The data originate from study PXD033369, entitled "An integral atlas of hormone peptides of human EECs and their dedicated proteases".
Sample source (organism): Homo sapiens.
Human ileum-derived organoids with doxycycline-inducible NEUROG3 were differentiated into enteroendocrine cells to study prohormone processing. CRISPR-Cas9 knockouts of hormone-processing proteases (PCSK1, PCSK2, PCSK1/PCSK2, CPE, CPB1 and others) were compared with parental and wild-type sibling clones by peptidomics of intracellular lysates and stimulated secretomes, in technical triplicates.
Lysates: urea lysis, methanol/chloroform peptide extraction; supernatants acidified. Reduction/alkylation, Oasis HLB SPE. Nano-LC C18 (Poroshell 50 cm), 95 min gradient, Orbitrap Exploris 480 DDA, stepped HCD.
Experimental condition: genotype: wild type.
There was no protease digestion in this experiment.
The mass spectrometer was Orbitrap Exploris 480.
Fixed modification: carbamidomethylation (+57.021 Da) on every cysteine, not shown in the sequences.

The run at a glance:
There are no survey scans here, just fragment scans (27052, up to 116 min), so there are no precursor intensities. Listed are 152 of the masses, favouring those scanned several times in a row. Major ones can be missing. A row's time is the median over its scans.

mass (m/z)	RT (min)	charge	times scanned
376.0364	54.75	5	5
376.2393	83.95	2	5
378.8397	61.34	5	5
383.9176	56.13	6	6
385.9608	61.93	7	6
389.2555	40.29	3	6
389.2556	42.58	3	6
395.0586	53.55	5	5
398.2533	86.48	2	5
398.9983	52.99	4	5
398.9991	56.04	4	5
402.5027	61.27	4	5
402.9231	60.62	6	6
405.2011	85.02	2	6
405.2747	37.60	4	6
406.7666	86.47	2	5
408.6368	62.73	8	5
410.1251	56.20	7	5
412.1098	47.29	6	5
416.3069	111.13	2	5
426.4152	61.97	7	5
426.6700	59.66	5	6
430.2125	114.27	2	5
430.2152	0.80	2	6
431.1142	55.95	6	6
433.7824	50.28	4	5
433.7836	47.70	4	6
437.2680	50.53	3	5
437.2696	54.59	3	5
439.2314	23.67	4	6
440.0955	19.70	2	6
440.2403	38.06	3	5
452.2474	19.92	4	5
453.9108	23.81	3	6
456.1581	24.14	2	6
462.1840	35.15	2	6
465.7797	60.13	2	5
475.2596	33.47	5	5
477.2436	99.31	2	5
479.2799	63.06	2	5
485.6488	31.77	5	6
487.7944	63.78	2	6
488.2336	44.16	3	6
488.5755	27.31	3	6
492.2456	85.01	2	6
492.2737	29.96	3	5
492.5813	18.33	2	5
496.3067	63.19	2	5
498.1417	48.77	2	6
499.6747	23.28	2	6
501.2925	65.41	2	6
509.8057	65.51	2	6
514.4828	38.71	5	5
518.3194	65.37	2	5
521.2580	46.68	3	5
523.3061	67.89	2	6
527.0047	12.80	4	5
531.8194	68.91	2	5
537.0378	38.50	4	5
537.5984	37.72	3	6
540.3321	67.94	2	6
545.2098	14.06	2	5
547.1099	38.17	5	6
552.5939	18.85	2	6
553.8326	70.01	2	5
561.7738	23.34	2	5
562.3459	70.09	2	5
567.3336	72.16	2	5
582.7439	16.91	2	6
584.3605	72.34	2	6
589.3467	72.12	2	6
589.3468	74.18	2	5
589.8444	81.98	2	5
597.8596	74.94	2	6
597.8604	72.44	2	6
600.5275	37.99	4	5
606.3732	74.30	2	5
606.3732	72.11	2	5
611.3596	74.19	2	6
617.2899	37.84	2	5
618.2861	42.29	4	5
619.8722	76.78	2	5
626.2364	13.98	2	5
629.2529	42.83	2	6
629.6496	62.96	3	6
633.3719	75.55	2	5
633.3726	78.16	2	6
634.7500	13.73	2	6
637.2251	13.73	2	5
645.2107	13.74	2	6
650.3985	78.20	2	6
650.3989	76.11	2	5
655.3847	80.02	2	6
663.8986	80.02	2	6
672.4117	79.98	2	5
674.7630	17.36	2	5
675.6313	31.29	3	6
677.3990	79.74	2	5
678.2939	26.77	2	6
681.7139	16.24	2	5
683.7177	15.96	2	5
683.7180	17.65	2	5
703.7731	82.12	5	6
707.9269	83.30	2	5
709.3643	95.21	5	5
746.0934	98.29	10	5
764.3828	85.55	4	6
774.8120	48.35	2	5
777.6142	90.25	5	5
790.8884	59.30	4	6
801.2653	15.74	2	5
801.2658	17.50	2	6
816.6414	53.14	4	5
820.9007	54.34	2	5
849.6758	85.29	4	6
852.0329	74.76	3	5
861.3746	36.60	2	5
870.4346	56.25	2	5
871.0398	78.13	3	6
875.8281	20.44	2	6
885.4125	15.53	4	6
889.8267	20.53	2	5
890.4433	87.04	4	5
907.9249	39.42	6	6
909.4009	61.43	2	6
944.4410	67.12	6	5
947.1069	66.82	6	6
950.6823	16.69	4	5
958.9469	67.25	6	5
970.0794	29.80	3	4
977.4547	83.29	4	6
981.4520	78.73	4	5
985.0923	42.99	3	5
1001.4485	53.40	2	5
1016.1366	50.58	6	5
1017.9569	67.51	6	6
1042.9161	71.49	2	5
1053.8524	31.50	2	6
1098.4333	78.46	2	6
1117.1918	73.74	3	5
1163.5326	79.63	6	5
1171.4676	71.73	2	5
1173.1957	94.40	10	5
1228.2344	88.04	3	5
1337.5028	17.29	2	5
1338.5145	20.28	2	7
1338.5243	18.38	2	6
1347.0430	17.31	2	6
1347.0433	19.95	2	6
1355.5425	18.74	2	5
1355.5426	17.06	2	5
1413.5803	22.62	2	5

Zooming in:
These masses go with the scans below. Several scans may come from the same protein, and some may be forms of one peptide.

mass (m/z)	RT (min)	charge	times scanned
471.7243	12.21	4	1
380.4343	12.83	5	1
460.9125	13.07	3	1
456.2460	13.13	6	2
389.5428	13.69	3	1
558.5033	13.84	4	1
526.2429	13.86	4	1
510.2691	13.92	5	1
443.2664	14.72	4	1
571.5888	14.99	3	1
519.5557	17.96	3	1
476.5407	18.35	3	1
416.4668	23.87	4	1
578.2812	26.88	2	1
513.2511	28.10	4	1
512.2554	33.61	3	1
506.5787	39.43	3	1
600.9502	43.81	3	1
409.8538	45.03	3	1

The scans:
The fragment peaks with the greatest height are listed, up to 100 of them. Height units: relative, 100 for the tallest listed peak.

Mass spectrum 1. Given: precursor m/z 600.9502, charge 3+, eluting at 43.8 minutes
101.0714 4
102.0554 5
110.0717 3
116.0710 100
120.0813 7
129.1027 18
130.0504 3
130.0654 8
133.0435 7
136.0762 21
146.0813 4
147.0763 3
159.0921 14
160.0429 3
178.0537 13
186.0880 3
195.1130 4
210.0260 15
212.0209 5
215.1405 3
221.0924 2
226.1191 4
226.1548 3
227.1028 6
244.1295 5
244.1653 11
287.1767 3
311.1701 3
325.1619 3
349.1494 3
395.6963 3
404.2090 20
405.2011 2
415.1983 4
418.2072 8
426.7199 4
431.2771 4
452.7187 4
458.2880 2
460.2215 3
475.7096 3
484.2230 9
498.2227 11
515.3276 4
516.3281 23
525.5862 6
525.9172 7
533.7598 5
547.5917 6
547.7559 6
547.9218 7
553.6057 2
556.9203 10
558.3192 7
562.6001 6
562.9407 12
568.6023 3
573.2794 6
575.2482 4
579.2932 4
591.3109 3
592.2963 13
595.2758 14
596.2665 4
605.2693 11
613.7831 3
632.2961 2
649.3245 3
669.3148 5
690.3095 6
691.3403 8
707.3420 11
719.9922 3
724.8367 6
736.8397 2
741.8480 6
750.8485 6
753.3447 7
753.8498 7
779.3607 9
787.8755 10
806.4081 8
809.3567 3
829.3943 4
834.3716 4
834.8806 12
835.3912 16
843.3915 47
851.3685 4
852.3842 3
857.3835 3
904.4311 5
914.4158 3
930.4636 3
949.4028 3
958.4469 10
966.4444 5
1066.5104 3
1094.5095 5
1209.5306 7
Peptide candidates:
1. KRGFCWCVDKYGQP, probability 99%
From: Insulin-like growth factor-binding protein 3 (IGFBP3, P17936)
Interpreted peaks:
101.0714 imm. Q
116.0710 y1
120.0813 imm. F
133.0435 imm. C(cam)
136.0762 imm. Y
159.0921 imm. W
186.0880 internal GQ
221.0924 internal YG
226.1191 y2-H2O
227.1028 y2-NH3
244.1295 y2
325.1619 b5^2+
349.1494 internal YGQ
418.2072 b6^2+
498.2227 b7^2+
547.7559 b8^2+
595.2758 precursor-NH3^3+
596.2665 b9-H2O^2+
605.2693 b9^2+
632.2961 b5-NH3
649.3245 b5
669.3148 b10^2+
690.3095 y6-NH3
707.3420 y6
741.8480 b11-H2O^2+
750.8485 b11^2+
779.3607 b12^2+
806.4081 y7
834.8806 b13-NH3^2+
843.3915 b13^2+
949.4028 y8-NH3
966.4444 y8
1066.5104 a8
1094.5095 b8
1209.5306 b9

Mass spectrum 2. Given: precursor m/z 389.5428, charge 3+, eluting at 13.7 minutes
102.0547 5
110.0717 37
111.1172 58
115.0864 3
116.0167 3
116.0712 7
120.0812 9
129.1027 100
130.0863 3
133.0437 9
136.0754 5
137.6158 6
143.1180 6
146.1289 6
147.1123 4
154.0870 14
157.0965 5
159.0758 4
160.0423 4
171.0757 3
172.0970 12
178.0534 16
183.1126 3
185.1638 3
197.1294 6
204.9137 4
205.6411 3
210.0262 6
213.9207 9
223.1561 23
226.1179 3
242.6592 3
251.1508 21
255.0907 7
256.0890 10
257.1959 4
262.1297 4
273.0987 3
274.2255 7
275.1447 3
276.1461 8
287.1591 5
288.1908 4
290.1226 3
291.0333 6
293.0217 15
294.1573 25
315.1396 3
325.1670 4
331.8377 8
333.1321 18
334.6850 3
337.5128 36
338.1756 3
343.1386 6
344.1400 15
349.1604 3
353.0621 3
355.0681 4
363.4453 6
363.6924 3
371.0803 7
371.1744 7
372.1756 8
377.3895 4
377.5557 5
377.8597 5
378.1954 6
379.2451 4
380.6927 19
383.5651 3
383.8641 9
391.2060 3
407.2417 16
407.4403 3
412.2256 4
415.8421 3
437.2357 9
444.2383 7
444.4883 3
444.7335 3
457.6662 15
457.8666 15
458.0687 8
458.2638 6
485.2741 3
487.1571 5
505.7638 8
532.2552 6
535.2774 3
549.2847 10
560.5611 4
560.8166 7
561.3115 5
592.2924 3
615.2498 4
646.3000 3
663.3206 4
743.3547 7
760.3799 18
Peptide candidates:
1. GVHIPNCDKK-(-0.98), probability 99%
From: Insulin-like growth factor-binding protein 3 (IGFBP3, P17936)
Interpreted peaks:
110.0717 imm. H
129.1027 a2
133.0437 imm. C(cam)
137.6158 y2^2+
146.1289 y1
157.0965 b2
257.1959 y2-NH3
274.2255 y2
275.1447 y4^2+
276.1461 b3-H2O
294.1573 b3
337.5128 y8^3+
372.1756 y6-NH3^2+
379.2451 a4
380.6927 y6^2+
383.8641 precursor-NH3^3+
407.2417 b4
437.2357 y7^2+
505.7638 y8^2+
532.2552 y4-NH3
549.2847 y4
646.3000 y5-NH3
663.3206 y5
743.3547 y6-NH3
760.3799 y6

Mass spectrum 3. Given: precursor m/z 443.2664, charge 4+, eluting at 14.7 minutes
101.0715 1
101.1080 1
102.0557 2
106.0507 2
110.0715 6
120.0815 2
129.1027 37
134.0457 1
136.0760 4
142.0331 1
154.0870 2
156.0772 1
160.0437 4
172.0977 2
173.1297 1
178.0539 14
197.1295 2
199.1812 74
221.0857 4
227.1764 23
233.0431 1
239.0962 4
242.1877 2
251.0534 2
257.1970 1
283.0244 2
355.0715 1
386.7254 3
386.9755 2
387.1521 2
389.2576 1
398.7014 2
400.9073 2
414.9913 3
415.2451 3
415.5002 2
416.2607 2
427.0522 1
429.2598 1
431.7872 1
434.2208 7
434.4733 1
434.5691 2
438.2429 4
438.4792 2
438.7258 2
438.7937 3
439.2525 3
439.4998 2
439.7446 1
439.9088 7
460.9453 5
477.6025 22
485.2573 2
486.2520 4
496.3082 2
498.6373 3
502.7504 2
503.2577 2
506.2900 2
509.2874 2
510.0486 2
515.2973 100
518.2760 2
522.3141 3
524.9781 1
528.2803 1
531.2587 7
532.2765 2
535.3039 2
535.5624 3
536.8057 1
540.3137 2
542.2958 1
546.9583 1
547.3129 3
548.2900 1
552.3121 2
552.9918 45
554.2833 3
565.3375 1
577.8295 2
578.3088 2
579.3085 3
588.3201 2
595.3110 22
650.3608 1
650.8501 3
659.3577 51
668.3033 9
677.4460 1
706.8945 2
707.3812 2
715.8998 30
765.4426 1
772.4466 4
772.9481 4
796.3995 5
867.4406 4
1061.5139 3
Peptide candidates:
1. IIIIKKGHAKDSQRY, probability 99%
From: Insulin-like growth factor-binding protein 3 (IGFBP3, P17936)
Interpreted peaks:
101.0715 imm. Q
101.1080 imm. K
110.0715 imm. H
136.0760 imm. Y
199.1812 a2
227.1764 b2
242.1877 internal IK
257.1970 internal KK
386.7254 y13^4+
386.9755 y13^4+ isotope
398.7014 y6^2+
434.2208 y7^2+
439.9088 y11^3+
477.6025 y12^3+
502.7504 y8^2+
515.2973 y13^3+
531.2587 y9^2+
552.9918 y14^3+
595.3110 y10^2+
650.8501 y11-NH3^2+
659.3577 y11^2+
668.3033 y5
706.8945 y12-H2O^2+
707.3812 y12-NH3^2+
715.8998 y12^2+
772.4466 y13^2+
772.9481 y13^2+ isotope
796.3995 y6
867.4406 y7
1061.5139 y9

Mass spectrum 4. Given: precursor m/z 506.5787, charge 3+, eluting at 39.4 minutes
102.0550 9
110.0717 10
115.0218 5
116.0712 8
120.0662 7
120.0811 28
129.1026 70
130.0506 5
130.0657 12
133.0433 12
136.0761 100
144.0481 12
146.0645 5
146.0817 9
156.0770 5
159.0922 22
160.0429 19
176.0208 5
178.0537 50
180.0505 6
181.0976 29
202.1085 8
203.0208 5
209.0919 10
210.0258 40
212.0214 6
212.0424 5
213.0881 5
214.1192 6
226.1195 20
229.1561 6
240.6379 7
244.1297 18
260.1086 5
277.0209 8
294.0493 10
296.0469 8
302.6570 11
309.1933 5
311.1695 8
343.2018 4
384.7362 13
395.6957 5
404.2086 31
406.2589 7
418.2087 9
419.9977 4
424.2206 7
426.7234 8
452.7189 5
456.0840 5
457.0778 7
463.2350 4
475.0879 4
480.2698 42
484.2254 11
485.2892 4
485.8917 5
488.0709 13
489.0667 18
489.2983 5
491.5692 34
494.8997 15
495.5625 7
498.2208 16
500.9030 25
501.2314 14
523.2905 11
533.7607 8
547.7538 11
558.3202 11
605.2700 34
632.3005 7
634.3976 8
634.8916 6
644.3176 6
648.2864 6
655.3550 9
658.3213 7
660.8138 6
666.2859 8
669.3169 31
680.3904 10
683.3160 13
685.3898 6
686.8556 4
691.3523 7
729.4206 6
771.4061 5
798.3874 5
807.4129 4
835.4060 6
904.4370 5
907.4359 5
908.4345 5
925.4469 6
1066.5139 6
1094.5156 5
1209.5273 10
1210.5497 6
Relative to scan 1, this peptide measures about 283.11 Da lighter. Recurring here: that scan's b6^2+, b7^2+, b8, b8^2+, b9, b9^2+ and b10^2+. Moved by the same mass: scan 1's y6 to 424.2206 (y3 here), y7 to 523.2905 (y4 here), y8 to 683.3160 (y5 here).
Peptide candidates:
1. KRGFCWCVDKY-(-0.98), probability 99%
From: Insulin-like growth factor-binding protein 3 (IGFBP3, P17936)
Interpreted peaks:
120.0811 imm. F
133.0433 imm. C(cam)
136.0761 imm. Y
159.0922 imm. W
181.0976 y1
309.1933 y2
418.2087 b6^2+
424.2206 y3
489.2983 b4
498.2208 b7^2+
500.9030 precursor-NH3^3+
523.2905 y4
547.7538 b8^2+
605.2700 b9^2+
632.3005 b5-NH3
660.8138 b10-NH3^2+
666.2859 y5-NH3
669.3169 b10^2+
683.3160 y5
807.4129 a6
835.4060 b6
1066.5139 a8
1094.5156 b8
1209.5273 b9

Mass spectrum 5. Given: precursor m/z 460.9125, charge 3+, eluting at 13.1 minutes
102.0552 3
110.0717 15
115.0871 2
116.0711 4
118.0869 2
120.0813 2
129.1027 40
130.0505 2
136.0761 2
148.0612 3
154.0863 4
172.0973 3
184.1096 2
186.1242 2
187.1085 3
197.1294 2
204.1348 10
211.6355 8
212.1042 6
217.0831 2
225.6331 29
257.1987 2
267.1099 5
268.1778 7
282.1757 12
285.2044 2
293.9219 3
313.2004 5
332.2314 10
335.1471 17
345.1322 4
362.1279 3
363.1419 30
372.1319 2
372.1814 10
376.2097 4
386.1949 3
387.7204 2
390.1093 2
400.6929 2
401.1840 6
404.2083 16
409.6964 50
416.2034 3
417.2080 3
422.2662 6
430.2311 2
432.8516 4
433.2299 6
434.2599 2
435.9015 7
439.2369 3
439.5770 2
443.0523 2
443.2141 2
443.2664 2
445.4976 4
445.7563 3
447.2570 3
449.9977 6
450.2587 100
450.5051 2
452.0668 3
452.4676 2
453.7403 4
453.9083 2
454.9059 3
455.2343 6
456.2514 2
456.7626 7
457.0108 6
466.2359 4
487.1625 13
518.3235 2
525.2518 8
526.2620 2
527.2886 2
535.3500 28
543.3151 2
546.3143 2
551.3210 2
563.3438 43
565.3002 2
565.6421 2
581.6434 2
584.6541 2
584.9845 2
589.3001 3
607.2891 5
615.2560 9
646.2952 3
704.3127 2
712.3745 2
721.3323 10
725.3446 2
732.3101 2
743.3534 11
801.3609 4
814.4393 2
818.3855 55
Peptide candidates:
1. RGVHIPNCDKKG, probability 99%
From: Insulin-like growth factor-binding protein 3 (IGFBP3, P17936)
Interpreted peaks:
110.0717 imm. H
184.1096 internal PN-CO
186.1242 y2-H2O
187.1085 y2-NH3
204.1348 y2
212.1042 internal PN
225.6331 b4^2+
257.1987 internal KK
282.1757 b5^2+
285.2044 a3
313.2004 b3
332.2314 y3
372.1319 internal PNC
387.7204 b7^2+
390.1093 internal NCD
400.6929 y7-H2O^2+
401.1840 y7-NH3^2+
409.6964 y7^2+
422.2662 a4
430.2311 y4-NH3
433.2299 b4-NH3
447.2570 y4
450.2587 b4
454.9059 precursor-H2O^3+
455.2343 precursor-NH3^3+
466.2359 y8^2+
487.1625 internal PNCD
525.2518 b9^2+
535.3500 a5
546.3143 b5-NH3
563.3438 b5
589.3001 b10^2+
607.2891 y5
615.2560 internal PNCDK
704.3127 y6-NH3
721.3323 y6
743.3534 internal PNCDKK
801.3609 y7-NH3
818.3855 y7

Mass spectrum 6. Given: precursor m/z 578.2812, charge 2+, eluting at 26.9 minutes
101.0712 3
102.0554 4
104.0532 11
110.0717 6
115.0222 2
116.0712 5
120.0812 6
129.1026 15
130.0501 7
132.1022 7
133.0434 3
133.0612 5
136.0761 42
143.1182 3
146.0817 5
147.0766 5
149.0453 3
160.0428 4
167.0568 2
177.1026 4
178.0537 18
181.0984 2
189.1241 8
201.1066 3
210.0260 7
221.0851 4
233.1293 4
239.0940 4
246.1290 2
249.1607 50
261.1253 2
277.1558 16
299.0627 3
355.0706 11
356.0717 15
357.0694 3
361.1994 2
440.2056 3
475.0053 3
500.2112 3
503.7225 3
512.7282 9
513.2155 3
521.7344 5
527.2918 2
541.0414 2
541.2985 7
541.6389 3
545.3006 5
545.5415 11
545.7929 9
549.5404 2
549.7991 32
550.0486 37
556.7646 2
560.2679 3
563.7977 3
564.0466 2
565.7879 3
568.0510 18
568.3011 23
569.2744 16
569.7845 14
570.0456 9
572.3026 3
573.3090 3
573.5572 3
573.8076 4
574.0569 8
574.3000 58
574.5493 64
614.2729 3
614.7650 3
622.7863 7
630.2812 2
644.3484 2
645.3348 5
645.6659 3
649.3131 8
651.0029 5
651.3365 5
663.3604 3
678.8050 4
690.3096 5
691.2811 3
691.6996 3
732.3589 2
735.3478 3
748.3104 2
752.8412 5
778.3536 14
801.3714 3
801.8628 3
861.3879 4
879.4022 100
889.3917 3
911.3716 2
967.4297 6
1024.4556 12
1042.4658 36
Peptide candidates:
1. IYTERCGSGL, probability 99%
From: Insulin-like growth factor-binding protein 3 (IGFBP3, P17936)
Interpreted peaks:
102.0554 imm. E
132.1022 y1
133.0434 imm. C(cam)
136.0761 imm. Y
189.1241 y2
249.1607 a2
277.1558 b2
440.2056 y8^2+
503.7225 b9-H2O^2+
512.7282 b9^2+
521.7344 y9^2+
569.2744 precursor-H2O^2+
645.3348 b5-H2O
649.3131 y6
778.3536 y7
861.3879 y8-H2O
879.4022 y8
967.4297 b8
1024.4556 b9
1042.4658 y9

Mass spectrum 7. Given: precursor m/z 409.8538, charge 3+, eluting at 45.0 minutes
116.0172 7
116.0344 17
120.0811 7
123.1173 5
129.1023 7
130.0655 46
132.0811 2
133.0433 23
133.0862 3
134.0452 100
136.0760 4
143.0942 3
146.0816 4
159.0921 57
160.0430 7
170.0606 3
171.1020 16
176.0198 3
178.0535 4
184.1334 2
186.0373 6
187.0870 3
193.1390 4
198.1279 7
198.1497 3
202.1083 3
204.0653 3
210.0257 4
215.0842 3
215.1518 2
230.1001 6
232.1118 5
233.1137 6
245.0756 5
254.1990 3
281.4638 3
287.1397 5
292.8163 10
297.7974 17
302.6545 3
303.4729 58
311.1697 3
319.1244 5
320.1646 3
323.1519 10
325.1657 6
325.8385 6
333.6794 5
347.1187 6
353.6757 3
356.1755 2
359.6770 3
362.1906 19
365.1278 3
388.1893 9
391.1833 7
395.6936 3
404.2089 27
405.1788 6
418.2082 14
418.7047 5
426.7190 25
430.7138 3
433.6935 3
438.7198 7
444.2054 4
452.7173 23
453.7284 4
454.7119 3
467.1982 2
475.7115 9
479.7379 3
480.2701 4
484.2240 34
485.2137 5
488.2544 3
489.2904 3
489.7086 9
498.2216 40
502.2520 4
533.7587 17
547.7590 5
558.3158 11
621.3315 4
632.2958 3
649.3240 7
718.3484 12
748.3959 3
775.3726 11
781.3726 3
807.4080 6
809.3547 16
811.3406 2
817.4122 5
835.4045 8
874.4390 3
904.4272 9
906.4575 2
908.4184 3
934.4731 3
Relative to scan 1, this peptide measures about 573.29 Da lighter. The peaks in common include that scan's b5, b5^2+, b6^2+, b7^2+ and b8^2+. Shifted by that mass: that scan's y7 to 233.1137 (y2 here).
Peptide candidates:
1. KRGFCWCVD, probability 99%
From: Insulin-like growth factor-binding protein 3 (IGFBP3, P17936)
Interpreted peaks:
116.0344 y1-H2O
120.0811 imm. F
133.0433 imm. C(cam)
134.0452 y1
159.0921 imm. W
233.1137 y2
325.1657 b5^2+
365.1278 internal GFC
418.2082 b6^2+
489.2904 b4
489.7086 b7-NH3^2+
498.2216 b7^2+
547.7590 b8^2+
621.3315 a5
632.2958 b5-NH3
649.3240 b5
807.4080 a6
835.4045 b6

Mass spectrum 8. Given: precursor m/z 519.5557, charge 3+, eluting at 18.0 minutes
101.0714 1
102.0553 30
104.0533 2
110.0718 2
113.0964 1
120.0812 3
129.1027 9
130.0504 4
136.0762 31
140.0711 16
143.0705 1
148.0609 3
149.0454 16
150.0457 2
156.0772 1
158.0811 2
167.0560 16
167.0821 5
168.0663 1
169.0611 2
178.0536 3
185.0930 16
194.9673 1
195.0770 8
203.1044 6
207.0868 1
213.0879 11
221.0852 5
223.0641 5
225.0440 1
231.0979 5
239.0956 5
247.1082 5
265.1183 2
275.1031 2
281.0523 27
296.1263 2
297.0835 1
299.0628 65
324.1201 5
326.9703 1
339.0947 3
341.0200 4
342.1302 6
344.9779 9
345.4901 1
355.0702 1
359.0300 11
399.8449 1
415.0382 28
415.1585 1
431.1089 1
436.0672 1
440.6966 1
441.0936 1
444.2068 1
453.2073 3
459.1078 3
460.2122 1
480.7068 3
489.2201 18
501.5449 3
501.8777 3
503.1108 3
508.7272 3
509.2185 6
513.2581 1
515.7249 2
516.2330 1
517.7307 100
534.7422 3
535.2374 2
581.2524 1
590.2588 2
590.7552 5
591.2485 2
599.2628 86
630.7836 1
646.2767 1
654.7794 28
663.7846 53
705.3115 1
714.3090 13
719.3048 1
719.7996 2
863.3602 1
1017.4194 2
Peptide candidates:
1. ETEYGPCRREME, probability 99%
From: Insulin-like growth factor-binding protein 3 (IGFBP3, P17936)
Interpreted peaks:
102.0553 a1
104.0533 imm. M
130.0504 y1-H2O
136.0762 imm. Y
148.0609 y1
203.1044 a2
213.0879 b2-H2O
231.0979 b2
342.1302 b3-H2O
399.8449 y9^3+
440.6966 y6^2+
480.7068 y7-NH3^2+
489.2201 y7^2+
508.7272 y8-H2O^2+
509.2185 y8-NH3^2+
517.7307 y8^2+
590.2588 y9-H2O^2+
590.7552 y9-NH3^2+
599.2628 y9^2+
630.7836 b10-H2O^2+
654.7794 y10-H2O^2+
663.7846 y10^2+
714.3090 y11^2+
863.3602 y6-NH3
1017.4194 y8-NH3

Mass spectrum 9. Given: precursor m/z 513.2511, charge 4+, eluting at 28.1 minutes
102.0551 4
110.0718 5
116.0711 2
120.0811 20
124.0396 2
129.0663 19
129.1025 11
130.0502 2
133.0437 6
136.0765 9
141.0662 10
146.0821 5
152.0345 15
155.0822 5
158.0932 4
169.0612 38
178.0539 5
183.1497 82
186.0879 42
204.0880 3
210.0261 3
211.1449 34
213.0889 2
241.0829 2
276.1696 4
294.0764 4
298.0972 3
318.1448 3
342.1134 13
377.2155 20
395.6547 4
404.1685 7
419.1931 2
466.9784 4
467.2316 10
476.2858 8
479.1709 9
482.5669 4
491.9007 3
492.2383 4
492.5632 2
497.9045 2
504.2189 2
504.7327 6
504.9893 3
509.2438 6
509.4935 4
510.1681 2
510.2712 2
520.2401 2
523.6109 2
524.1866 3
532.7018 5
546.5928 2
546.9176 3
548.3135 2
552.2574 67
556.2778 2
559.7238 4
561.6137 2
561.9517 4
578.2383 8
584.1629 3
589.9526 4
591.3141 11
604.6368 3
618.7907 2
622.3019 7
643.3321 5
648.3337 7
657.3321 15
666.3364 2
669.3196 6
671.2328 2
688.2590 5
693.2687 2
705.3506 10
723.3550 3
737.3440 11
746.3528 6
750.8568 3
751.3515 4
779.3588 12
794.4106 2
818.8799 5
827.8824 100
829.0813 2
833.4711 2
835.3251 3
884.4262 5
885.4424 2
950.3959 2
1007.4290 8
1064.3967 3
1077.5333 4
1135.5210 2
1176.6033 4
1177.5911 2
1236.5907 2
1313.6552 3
Peptide candidates:
1. GQPLPGYTTKGKEDVHCY, probability 99%
From: Insulin-like growth factor-binding protein 3 (IGFBP3, P17936)
Interpreted peaks:
102.0551 imm. E
110.0718 imm. H
133.0437 imm. C(cam)
136.0765 imm. Y
155.0822 internal PG
158.0932 a2
169.0612 b2-NH3
183.1497 internal PL-CO
186.0879 b2
211.1449 internal PL
298.0972 internal HC
318.1448 internal PGY
342.1134 y2
419.1931 internal PGYT
466.9784 y16^4+
467.2316 y16^4+ isotope
479.1709 y3
504.2189 y8^2+
520.2401 internal PGYTT
552.2574 y14^3+
578.2383 y4
589.9526 y15^3+
618.7907 y10^2+
622.3019 y16^3+
648.3337 internal PGYTTK
669.3196 y11^2+
693.2687 y5
779.3588 y13^2+
818.8799 y14-H2O^2+
827.8824 y14^2+
884.4262 y15^2+
1007.4290 y8
1135.5210 y9

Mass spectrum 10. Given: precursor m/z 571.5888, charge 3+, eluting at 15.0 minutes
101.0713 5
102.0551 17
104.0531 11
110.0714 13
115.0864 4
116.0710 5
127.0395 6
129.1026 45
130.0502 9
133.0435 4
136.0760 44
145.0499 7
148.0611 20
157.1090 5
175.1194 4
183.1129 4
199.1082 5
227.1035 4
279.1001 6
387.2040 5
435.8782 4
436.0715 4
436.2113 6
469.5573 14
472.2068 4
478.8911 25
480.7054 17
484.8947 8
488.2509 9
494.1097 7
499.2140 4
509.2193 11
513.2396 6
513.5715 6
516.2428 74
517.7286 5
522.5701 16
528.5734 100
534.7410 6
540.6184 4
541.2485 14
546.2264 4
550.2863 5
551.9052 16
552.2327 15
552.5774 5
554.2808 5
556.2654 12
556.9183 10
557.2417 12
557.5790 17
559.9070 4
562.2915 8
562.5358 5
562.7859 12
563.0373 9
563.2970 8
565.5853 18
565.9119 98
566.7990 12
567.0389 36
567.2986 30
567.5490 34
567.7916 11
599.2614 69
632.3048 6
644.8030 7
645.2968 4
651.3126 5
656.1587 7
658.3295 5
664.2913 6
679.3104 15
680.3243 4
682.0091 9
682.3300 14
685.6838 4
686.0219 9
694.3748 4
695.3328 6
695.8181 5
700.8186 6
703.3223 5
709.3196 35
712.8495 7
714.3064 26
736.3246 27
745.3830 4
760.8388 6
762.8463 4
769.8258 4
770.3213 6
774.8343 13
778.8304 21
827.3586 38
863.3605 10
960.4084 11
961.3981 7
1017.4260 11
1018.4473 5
Compared with scan 8, the neutral mass is about 156.10 Da heavier. Recurring here: that scan's y1, y8^2+, y9^2+ and y11^2+. Shifted by that mass: scan 8's b2 to 387.2040 (b3 here).
Peptide candidates:
1. RETEYGPCRREME, probability 99%
From: Insulin-like growth factor-binding protein 3 (IGFBP3, P17936)
Interpreted peaks:
102.0551 imm. E
104.0531 imm. M
130.0502 y1-H2O
133.0435 imm. C(cam)
136.0760 imm. Y
148.0611 y1
279.1001 y2
387.2040 b3
480.7054 y7-NH3^2+
488.2509 a4
499.2140 b4-NH3
509.2193 y8-NH3^2+
516.2428 b4
517.7286 y8^2+
546.2264 y4-H2O
565.5853 precursor-H2O^3+
565.9119 precursor-NH3^3+
599.2614 y9^2+
644.8030 b10-NH3^2+
651.3126 a5
679.3104 b5
703.3223 y5-NH3
709.3196 b11-NH3^2+
714.3064 y11^2+
736.3246 b6
769.8258 y12-H2O^2+
770.3213 y12-NH3^2+
774.8343 b12-NH3^2+
778.8304 y12^2+
863.3605 y6-NH3
960.4084 y7-NH3
1017.4260 y8-NH3

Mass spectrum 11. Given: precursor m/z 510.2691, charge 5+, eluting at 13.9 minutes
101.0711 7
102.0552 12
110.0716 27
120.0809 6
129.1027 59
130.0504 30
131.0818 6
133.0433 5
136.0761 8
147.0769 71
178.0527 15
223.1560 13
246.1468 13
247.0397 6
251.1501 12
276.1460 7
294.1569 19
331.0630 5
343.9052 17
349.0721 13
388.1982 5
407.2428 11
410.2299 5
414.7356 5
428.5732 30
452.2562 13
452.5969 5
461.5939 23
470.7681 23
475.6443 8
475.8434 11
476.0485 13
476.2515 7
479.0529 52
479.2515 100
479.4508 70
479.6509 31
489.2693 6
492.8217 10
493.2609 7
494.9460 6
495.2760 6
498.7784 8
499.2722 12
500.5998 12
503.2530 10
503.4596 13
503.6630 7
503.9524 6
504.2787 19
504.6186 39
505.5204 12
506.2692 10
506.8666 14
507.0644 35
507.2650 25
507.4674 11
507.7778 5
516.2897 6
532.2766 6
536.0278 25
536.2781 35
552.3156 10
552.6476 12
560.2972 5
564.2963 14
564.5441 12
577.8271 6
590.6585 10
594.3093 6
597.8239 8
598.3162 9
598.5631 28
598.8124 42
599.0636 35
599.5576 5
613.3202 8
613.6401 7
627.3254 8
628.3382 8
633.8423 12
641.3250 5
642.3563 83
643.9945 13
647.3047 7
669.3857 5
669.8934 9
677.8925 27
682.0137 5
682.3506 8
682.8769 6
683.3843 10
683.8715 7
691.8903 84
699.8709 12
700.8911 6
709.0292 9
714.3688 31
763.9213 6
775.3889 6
Peptide candidates:
1. GVHIPNCDKKGFYKKKQCRPS, probability 99%
From: Insulin-like growth factor-binding protein 3 (IGFBP3, P17936)
Interpreted peaks:
101.0711 imm. Q
110.0716 imm. H
120.0809 imm. F
129.1027 a2
133.0433 imm. C(cam)
136.0761 imm. Y
276.1460 b3-H2O
294.1569 b3
388.1982 y6^2+
407.2428 b4
479.0529 y19^5+
479.2515 y19^5+ isotope
479.4508 y19^5+ 2nd isotope
479.6509 y19^5+ 3rd isotope
506.8666 precursor-NH3^5+
507.0644 precursor-NH3^5+ isotope
507.2650 precursor-NH3^5+ 2nd isotope
507.4674 precursor-NH3^5+ 3rd isotope
507.7778 y8-NH3^2+
516.2897 y8^2+
552.3156 y13^3+
552.6476 y13^3+ isotope
590.6585 y14^3+
597.8239 y9^2+
643.9945 y15^3+
647.3047 y5
682.0137 y16^3+
682.3506 y16^3+ isotope
699.8709 y11^2+
714.3688 y17^3+
763.9213 y12^2+
775.3889 y6

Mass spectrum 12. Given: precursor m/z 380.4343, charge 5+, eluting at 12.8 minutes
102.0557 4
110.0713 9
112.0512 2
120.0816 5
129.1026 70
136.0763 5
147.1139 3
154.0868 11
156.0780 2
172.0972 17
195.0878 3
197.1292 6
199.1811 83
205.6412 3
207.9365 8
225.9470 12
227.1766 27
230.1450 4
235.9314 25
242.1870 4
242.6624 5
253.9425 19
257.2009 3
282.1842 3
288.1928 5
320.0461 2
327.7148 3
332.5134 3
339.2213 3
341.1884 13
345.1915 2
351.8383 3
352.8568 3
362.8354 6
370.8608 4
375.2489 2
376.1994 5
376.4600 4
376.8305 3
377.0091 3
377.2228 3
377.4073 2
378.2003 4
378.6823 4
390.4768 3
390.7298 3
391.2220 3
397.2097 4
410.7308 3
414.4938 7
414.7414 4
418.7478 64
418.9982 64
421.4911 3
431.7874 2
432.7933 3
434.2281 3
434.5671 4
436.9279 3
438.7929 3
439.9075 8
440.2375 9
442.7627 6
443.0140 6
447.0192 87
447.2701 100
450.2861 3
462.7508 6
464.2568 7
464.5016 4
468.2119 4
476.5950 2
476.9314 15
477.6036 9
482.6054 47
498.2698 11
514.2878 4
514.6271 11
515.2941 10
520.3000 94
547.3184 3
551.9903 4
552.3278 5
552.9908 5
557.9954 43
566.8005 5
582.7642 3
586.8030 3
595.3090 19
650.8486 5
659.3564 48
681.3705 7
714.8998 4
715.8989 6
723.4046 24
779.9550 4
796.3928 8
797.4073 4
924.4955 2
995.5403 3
Compared with scan 3, this peptide measures about 128.10 Da heavier. Shared peaks include scan 3's b2. Shifted by that mass, divided by the ion's charge: that scan's y5 to 796.3928 (y6 here), y6 to 924.4955 (y7 here), y6^2+ to 462.7508 (y7^2+ here), y7 to 995.5403 (y8 here), y7^2+ to 498.2698 (y8^2+ here).
Peptide candidates:
1. IIIIKKGHAKDSQRYK, probability 99%
From: Insulin-like growth factor-binding protein 3 (IGFBP3, P17936)
Interpreted peaks:
110.0713 imm. H
129.1026 y1-H2O
136.0763 imm. Y
147.1139 y1
195.0878 internal GH
199.1811 a2
227.1766 b2
242.1870 internal IK
332.5134 y8^3+
341.1884 y5^2+
376.8305 precursor-H2O^5+
378.2003 y9^3+
397.2097 y10^3+
439.9075 y11^3+
462.7508 y7^2+
482.6054 y12^3+
498.2698 y8^2+
520.3000 y13^3+
557.9954 y14^3+
566.8005 y9^2+
595.3090 y10^2+
650.8486 y11-NH3^2+
659.3564 y11^2+
681.3705 y5
723.4046 y12^2+
779.9550 y13^2+
796.3928 y6
924.4955 y7
995.5403 y8

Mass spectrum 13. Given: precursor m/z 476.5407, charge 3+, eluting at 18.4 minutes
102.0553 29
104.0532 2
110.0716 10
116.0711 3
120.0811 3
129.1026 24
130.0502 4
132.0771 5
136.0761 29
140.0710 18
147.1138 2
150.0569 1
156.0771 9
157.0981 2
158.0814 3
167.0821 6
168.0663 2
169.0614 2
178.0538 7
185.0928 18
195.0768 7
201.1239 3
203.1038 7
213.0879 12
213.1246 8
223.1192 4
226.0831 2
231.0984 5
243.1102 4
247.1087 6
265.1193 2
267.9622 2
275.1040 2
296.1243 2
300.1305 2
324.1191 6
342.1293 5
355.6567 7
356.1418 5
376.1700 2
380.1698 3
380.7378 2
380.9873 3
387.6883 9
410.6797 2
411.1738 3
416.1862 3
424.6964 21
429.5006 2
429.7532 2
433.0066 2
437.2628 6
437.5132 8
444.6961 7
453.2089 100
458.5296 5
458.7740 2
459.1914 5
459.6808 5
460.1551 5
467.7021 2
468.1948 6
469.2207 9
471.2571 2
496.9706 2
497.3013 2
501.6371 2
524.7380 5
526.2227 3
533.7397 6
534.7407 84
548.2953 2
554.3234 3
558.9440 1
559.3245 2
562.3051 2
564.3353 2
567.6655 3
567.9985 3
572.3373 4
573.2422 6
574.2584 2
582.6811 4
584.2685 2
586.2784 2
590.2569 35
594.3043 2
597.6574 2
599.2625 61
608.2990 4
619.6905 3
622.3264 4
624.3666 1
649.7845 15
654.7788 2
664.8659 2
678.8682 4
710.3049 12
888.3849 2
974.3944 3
Compared with scan 8, this peptide measures about 129.05 Da lighter. The peaks in common include scan 8's b2. Shifted by that mass, divided by the ion's charge: scan 8's y6^2+ to 376.1700 (y5^2+ here), y7^2+ to 424.6964 (y6^2+ here), y8^2+ to 453.2089 (y7^2+ here), y9^2+ to 534.7407 (y8^2+ here), y10^2+ to 599.2625 (y9^2+ here).
Peptide candidates:
1. ETEYGPCRREM, probability 99%
From: Insulin-like growth factor-binding protein 3 (IGFBP3, P17936)
Interpreted peaks:
102.0553 a1
104.0532 imm. M
136.0761 imm. Y
150.0569 y1
203.1038 a2
213.0879 b2-H2O
231.0984 b2
342.1293 b3-H2O
376.1700 y5^2+
416.1862 y6-NH3^2+
424.6964 y6^2+
444.6961 y7-NH3^2+
453.2089 y7^2+
526.2227 y8-NH3^2+
534.7407 y8^2+
590.2569 y9-H2O^2+
599.2625 y9^2+
649.7845 y10^2+
888.3849 y7-NH3

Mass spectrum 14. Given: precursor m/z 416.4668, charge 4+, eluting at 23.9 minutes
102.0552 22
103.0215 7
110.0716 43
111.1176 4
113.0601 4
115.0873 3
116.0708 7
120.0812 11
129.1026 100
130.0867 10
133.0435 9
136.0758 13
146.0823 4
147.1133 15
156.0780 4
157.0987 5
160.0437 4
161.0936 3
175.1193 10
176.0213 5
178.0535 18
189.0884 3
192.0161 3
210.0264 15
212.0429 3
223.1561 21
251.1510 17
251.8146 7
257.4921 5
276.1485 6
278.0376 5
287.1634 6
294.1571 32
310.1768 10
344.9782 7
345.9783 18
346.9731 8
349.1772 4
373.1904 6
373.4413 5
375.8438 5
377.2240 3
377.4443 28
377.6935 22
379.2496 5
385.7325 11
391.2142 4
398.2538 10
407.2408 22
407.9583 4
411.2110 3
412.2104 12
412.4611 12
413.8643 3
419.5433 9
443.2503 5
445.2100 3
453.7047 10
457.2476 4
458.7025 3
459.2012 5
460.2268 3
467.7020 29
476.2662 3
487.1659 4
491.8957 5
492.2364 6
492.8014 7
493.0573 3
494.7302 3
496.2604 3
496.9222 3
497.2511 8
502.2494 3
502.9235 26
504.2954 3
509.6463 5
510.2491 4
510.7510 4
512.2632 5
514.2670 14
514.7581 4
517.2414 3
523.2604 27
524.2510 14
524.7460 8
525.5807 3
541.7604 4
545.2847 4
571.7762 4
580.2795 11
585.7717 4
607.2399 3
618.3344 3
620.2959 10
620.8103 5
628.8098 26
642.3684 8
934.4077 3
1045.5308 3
Compared with scan 11, this peptide measures about 884.47 Da lighter. Shared peaks include scan 11's b3 and b4. Shifted by that mass, divided by the ion's charge: that scan's y13^3+ to 257.4921 (y6^3+ here), y15^3+ to 349.1772 (y8^3+ here), y17^3+ to 419.5433 (y10^3+ here).
Peptide candidates:
1. GVHIPNCDKKGFYK, probability 99%
From: Insulin-like growth factor-binding protein 3 (IGFBP3, P17936)
Interpreted peaks:
110.0716 imm. H
120.0812 imm. F
129.1026 a2
130.0867 y1-NH3
133.0435 imm. C(cam)
136.0758 imm. Y
147.1133 y1
157.0987 b2
223.1561 internal HI-CO
251.1510 internal HI
257.4921 y6^3+
276.1485 b3-H2O
294.1571 b3
310.1768 y2
349.1772 y8^3+
377.2240 y6-NH3^2+
377.4443 y12^4+
377.6935 y12^4+ isotope
379.2496 a4
385.7325 y6^2+
407.2408 b4
412.2104 precursor-NH3^4+
412.4611 precursor-NH3^4+ isotope
419.5433 y10^3+
443.2503 y7^2+
457.2476 y3
487.1659 internal PNCD
496.2604 y4-H2O
502.2494 b9-H2O^2+
502.9235 y12^3+
504.2954 b5
514.2670 y4
523.2604 y8^2+
571.7762 y9-NH3^2+
580.2795 y9^2+
618.3344 b6
620.2959 y10-NH3^2+
628.8098 y10^2+
642.3684 y5

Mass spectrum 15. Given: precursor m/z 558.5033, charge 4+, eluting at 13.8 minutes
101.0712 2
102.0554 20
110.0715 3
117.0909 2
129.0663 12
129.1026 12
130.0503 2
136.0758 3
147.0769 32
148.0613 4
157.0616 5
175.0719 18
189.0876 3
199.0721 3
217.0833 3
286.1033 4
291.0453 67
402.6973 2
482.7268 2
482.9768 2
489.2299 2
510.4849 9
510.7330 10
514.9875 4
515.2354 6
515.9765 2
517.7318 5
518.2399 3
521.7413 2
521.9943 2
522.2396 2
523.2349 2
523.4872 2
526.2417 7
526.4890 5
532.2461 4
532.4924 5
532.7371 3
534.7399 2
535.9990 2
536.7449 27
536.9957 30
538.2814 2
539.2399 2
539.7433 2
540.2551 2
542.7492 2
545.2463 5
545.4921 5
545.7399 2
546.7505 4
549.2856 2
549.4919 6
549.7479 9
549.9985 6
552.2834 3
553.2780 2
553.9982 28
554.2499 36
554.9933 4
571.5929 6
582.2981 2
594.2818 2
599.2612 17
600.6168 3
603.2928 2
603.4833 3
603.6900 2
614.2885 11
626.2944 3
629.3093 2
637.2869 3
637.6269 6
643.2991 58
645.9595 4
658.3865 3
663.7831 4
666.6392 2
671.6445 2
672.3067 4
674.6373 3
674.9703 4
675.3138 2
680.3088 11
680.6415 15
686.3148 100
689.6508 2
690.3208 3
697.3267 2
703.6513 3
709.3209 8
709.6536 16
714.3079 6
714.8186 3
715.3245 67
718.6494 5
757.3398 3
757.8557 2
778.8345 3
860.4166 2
Relative to scan 10, the neutral mass is about 518.24 Da heavier. The peaks in common include that scan's y1, y11^2+ and y12^2+.
Peptide candidates:
1. SSESKRETEYGPCRREME, probability 99%
From: Insulin-like growth factor-binding protein 3 (IGFBP3, P17936)
Interpreted peaks:
102.0554 imm. E
130.0503 y1-H2O
136.0758 imm. Y
147.0769 a2
148.0613 y1
157.0616 b2-H2O
175.0719 b2
189.0876 internal SE-CO
199.0721 internal SE-H2O
217.0833 internal SE
286.1033 b3-H2O
402.6973 b7^2+
482.7268 y15^4+
482.9768 y15^4+ isotope
514.9875 y16^4+
515.2354 y16^4+ isotope
536.7449 y17^4+
536.9957 y17^4+ isotope
553.9982 precursor-H2O^4+
554.2499 precursor-NH3^4+
571.5929 y13^3+
614.2885 y14^3+
643.2991 y15^3+
663.7831 y10^2+
686.3148 y16^3+
714.3079 y11^2+
715.3245 y17^3+
778.8345 y12^2+

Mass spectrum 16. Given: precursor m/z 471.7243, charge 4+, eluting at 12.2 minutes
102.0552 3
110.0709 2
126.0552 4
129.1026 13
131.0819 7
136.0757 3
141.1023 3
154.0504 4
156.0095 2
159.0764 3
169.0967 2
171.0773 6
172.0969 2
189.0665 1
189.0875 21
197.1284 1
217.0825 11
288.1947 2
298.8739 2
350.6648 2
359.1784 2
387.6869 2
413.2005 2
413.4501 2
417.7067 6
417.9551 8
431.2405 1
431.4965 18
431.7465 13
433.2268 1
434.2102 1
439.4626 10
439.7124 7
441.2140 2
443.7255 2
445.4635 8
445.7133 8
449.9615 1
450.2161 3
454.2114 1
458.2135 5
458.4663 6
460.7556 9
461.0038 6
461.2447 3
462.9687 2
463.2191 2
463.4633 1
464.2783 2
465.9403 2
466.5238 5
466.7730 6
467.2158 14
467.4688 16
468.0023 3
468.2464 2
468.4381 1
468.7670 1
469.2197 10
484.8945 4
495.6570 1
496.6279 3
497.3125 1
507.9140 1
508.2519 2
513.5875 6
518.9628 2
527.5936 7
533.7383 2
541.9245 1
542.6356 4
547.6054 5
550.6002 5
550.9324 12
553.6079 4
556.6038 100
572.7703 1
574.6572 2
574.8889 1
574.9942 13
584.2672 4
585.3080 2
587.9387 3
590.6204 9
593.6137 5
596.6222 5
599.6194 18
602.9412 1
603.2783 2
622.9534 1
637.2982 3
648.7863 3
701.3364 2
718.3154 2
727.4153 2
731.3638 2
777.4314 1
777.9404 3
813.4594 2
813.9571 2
Against scan 15, the neutral mass is about 347.12 Da lighter. Shifted by that mass, divided by the ion's charge: that scan's y15^3+ to 527.5936 (y12^3+ here), y17^3+ to 599.6194 (y14^3+ here), y17^4+ to 449.9615 (y14^4+ here).
Peptide candidates:
1. SESKRETEYGPCRRE, probability 98%
From: Insulin-like growth factor-binding protein 3 (IGFBP3, P17936)
Interpreted peaks:
102.0552 imm. E
136.0757 imm. Y
189.0875 a2
217.0825 b2
350.6648 b6-NH3^2+
359.1784 b6^2+
387.6869 y6^2+
417.7067 y13^4+
417.9551 y13^4+ isotope
449.9615 y14^4+
450.2161 y14^4+ isotope
467.2158 precursor-H2O^4+
467.4688 precursor-NH3^4+
469.2197 y7^2+
484.8945 y11^3+
527.5936 y12^3+
533.7383 y8^2+
556.6038 y13^3+
584.2672 b10^2+
599.6194 y14^3+
648.7863 y10^2+
718.3154 y11-NH3^2+

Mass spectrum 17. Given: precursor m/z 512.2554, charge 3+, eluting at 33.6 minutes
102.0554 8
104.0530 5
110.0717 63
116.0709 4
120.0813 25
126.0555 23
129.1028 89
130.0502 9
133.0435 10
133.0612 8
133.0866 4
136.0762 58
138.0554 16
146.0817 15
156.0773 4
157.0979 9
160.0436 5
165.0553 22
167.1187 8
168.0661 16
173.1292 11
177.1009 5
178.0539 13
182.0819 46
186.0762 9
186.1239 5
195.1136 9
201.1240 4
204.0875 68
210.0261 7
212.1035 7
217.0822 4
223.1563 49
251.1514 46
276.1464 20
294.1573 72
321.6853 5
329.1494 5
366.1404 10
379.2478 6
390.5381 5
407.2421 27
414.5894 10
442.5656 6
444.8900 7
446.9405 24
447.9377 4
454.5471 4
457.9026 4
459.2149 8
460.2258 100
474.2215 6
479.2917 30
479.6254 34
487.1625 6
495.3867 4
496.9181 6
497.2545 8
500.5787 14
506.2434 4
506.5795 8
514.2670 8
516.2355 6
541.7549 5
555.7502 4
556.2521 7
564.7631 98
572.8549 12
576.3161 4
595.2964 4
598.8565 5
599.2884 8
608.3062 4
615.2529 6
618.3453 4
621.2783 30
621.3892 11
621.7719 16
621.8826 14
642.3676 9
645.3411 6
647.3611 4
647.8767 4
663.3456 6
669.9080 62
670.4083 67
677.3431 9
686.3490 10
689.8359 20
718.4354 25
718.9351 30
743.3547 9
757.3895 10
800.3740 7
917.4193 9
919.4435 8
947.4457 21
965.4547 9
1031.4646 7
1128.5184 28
Compared with scan 14, the neutral mass is about 128.09 Da lighter. The peaks in common include that scan's b2, b3 and b4. Shifted by that mass, divided by the ion's charge: that scan's y2 to 182.0819 (y1 here), y3 to 329.1494 (y2 here), y5 to 514.2670 (y4 here), y6^2+ to 321.6853 (y5^2+ here), y8^2+ to 459.2149 (y7^2+ here).
Peptide candidates:
1. GVHIPNCDKKGFY, probability 99%
From: Insulin-like growth factor-binding protein 3 (IGFBP3, P17936)
Interpreted peaks:
110.0717 imm. H
120.0813 imm. F
129.1028 a2
133.0435 imm. C(cam)
136.0762 imm. Y
157.0979 b2
182.0819 y1
276.1464 b3-H2O
294.1573 b3
321.6853 y5^2+
329.1494 y2
379.2478 a4
407.2421 b4
459.2149 y7^2+
460.2258 y11^3+
487.1625 internal PNCD
506.5795 precursor-NH3^3+
514.2670 y4
516.2355 y8^2+
556.2521 y9-NH3^2+
564.7631 y9^2+
595.2964 b11-NH3^2+
642.3676 y5
677.3431 b12^2+
689.8359 y11^2+
743.3547 internal PNCDKK
757.3895 y6
917.4193 y7
1031.4646 y8
1128.5184 y9

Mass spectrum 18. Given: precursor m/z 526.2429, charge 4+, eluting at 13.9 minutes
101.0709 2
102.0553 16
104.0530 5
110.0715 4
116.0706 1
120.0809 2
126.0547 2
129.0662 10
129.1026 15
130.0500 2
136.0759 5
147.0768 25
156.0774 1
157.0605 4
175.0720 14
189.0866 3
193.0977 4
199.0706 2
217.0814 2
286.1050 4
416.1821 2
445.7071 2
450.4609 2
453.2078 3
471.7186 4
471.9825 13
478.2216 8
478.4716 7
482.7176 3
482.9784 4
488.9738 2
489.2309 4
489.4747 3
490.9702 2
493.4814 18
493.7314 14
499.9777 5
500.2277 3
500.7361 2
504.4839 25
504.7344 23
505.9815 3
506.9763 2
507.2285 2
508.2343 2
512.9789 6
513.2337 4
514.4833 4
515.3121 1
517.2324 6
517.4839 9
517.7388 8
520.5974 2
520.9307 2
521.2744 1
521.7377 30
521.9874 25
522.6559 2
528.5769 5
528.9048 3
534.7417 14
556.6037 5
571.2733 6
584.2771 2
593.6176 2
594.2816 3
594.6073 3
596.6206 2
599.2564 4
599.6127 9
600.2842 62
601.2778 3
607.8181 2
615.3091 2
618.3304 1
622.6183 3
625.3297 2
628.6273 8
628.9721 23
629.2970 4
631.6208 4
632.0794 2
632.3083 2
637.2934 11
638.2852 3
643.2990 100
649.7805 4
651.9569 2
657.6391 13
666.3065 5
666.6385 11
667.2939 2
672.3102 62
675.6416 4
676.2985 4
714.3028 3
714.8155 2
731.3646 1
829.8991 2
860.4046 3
Compared with scan 15, this peptide measures about 129.04 Da lighter. Recurring here: scan 15's b2. Moved by the same mass, divided by the ion's charge: that scan's y10^2+ to 599.2564 (y9^2+ here), y11^2+ to 649.7805 (y10^2+ here), y12^2+ to 714.3028 (y11^2+ here), y13^3+ to 528.5769 (y12^3+ here), y14^3+ to 571.2733 (y13^3+ here).
Peptide candidates:
1. SSESKRETEYGPCRREM, probability 98%
From: Insulin-like growth factor-binding protein 3 (IGFBP3, P17936)
Interpreted peaks:
102.0553 imm. E
104.0530 imm. M
136.0759 imm. Y
147.0768 a2
157.0605 b2-H2O
175.0720 b2
189.0866 internal SE-CO
199.0706 internal SE-H2O
217.0814 internal SE
286.1050 b3-H2O
416.1821 y6-NH3^2+
453.2078 y7^2+
504.4839 y16^4+
504.7344 y16^4+ isotope
517.7388 b9^2+
521.7377 precursor-H2O^4+
521.9874 precursor-NH3^4+
528.5769 y12^3+
534.7417 y8^2+
571.2733 y13^3+
599.2564 y9^2+
600.2842 y14^3+
643.2990 y15^3+
649.7805 y10^2+
672.3102 y16^3+
714.3028 y11^2+

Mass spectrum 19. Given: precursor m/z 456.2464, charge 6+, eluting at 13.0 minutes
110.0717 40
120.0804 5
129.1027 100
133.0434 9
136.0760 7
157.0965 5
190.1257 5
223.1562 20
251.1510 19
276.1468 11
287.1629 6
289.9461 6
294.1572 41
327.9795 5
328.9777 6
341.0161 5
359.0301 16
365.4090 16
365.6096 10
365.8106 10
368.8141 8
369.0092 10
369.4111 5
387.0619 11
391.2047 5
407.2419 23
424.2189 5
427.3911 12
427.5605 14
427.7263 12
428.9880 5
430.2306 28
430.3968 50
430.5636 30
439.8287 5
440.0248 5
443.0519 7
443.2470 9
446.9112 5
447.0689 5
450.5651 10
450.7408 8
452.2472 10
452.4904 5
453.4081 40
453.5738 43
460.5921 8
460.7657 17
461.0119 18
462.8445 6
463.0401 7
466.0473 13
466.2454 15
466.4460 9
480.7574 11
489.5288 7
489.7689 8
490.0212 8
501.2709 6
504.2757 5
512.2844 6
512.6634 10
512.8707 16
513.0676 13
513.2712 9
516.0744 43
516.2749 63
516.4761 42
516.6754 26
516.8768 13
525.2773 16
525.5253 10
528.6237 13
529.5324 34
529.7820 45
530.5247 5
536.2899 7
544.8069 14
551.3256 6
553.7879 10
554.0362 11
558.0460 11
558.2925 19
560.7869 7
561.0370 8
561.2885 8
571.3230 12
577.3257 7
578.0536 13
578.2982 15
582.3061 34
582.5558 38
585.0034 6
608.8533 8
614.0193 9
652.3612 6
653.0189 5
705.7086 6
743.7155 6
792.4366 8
Relative to scan 11, the neutral mass is about 185.13 Da heavier. The peaks in common include that scan's b3 and b4. Shifted by that mass, divided by the ion's charge: that scan's y6^2+ to 480.7574 (y8^2+ here), y8^2+ to 608.8533 (y10^2+ here), y11^2+ to 792.4366 (y13^2+ here), y13^3+ to 614.0193 (y15^3+ here), y14^3+ to 652.3612 (y16^3+ here).
Peptide candidates:
1. GVHIPNCDKKGFYKKKQCRPSKG, probability 99%
From: Insulin-like growth factor-binding protein 3 (IGFBP3, P17936)
Interpreted peaks:
110.0717 imm. H
120.0804 imm. F
129.1027 a2
133.0434 imm. C(cam)
136.0760 imm. Y
157.0965 b2
276.1468 b3-H2O
294.1572 b3
407.2419 b4
430.2306 y21^6+
430.3968 y21^6+ isotope
430.5636 y21^6+ 2nd isotope
453.4081 precursor-NH3^6+
453.5738 precursor-NH3^6+ isotope
460.5921 y11^3+
480.7574 y8^2+
528.6237 y13^3+
536.2899 y9-NH3^2+
544.8069 y9^2+
571.3230 y14^3+
608.8533 y10^2+
614.0193 y15^3+
652.3612 y16^3+
705.7086 y17^3+
743.7155 y18^3+
792.4366 y13^2+

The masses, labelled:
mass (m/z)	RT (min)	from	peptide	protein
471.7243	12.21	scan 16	SESKRETEYGPCRRE	IGFBP3
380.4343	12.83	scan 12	IIIIKKGHAKDSQRYK	IGFBP3
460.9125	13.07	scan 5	RGVHIPNCDKKG	IGFBP3
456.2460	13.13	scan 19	GVHIPNCDKKGFYKKKQCRPSKG	IGFBP3
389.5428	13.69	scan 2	GVHIPNCDKK-(-0.98)	IGFBP3
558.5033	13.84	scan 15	SSESKRETEYGPCRREME	IGFBP3
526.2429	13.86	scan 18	SSESKRETEYGPCRREM	IGFBP3
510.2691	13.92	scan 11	GVHIPNCDKKGFYKKKQCRPS	IGFBP3
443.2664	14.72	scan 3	IIIIKKGHAKDSQRY	IGFBP3
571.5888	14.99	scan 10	RETEYGPCRREME	IGFBP3
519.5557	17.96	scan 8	ETEYGPCRREME	IGFBP3
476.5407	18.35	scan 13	ETEYGPCRREM	IGFBP3
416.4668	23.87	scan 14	GVHIPNCDKKGFYK	IGFBP3
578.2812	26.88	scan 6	IYTERCGSGL	IGFBP3
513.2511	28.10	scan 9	GQPLPGYTTKGKEDVHCY	IGFBP3
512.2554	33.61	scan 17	GVHIPNCDKKGFY	IGFBP3
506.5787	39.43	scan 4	KRGFCWCVDKY-(-0.98)	IGFBP3
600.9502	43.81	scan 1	KRGFCWCVDKYGQP	IGFBP3
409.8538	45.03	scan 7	KRGFCWCVD	IGFBP3

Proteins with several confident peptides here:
- Scans 1, 2, 3, 4, 5, 6, 7, 8, 9, 10, 11, 12, 13, 14, 15, 16, 17, 18 and 19: 19 peptides of Insulin-like growth factor-binding protein 3 (IGFBP3, P17936). These scans cover residues 83-92, 172-187, 201-218, 233-256 and 258-286 of its 291 residues.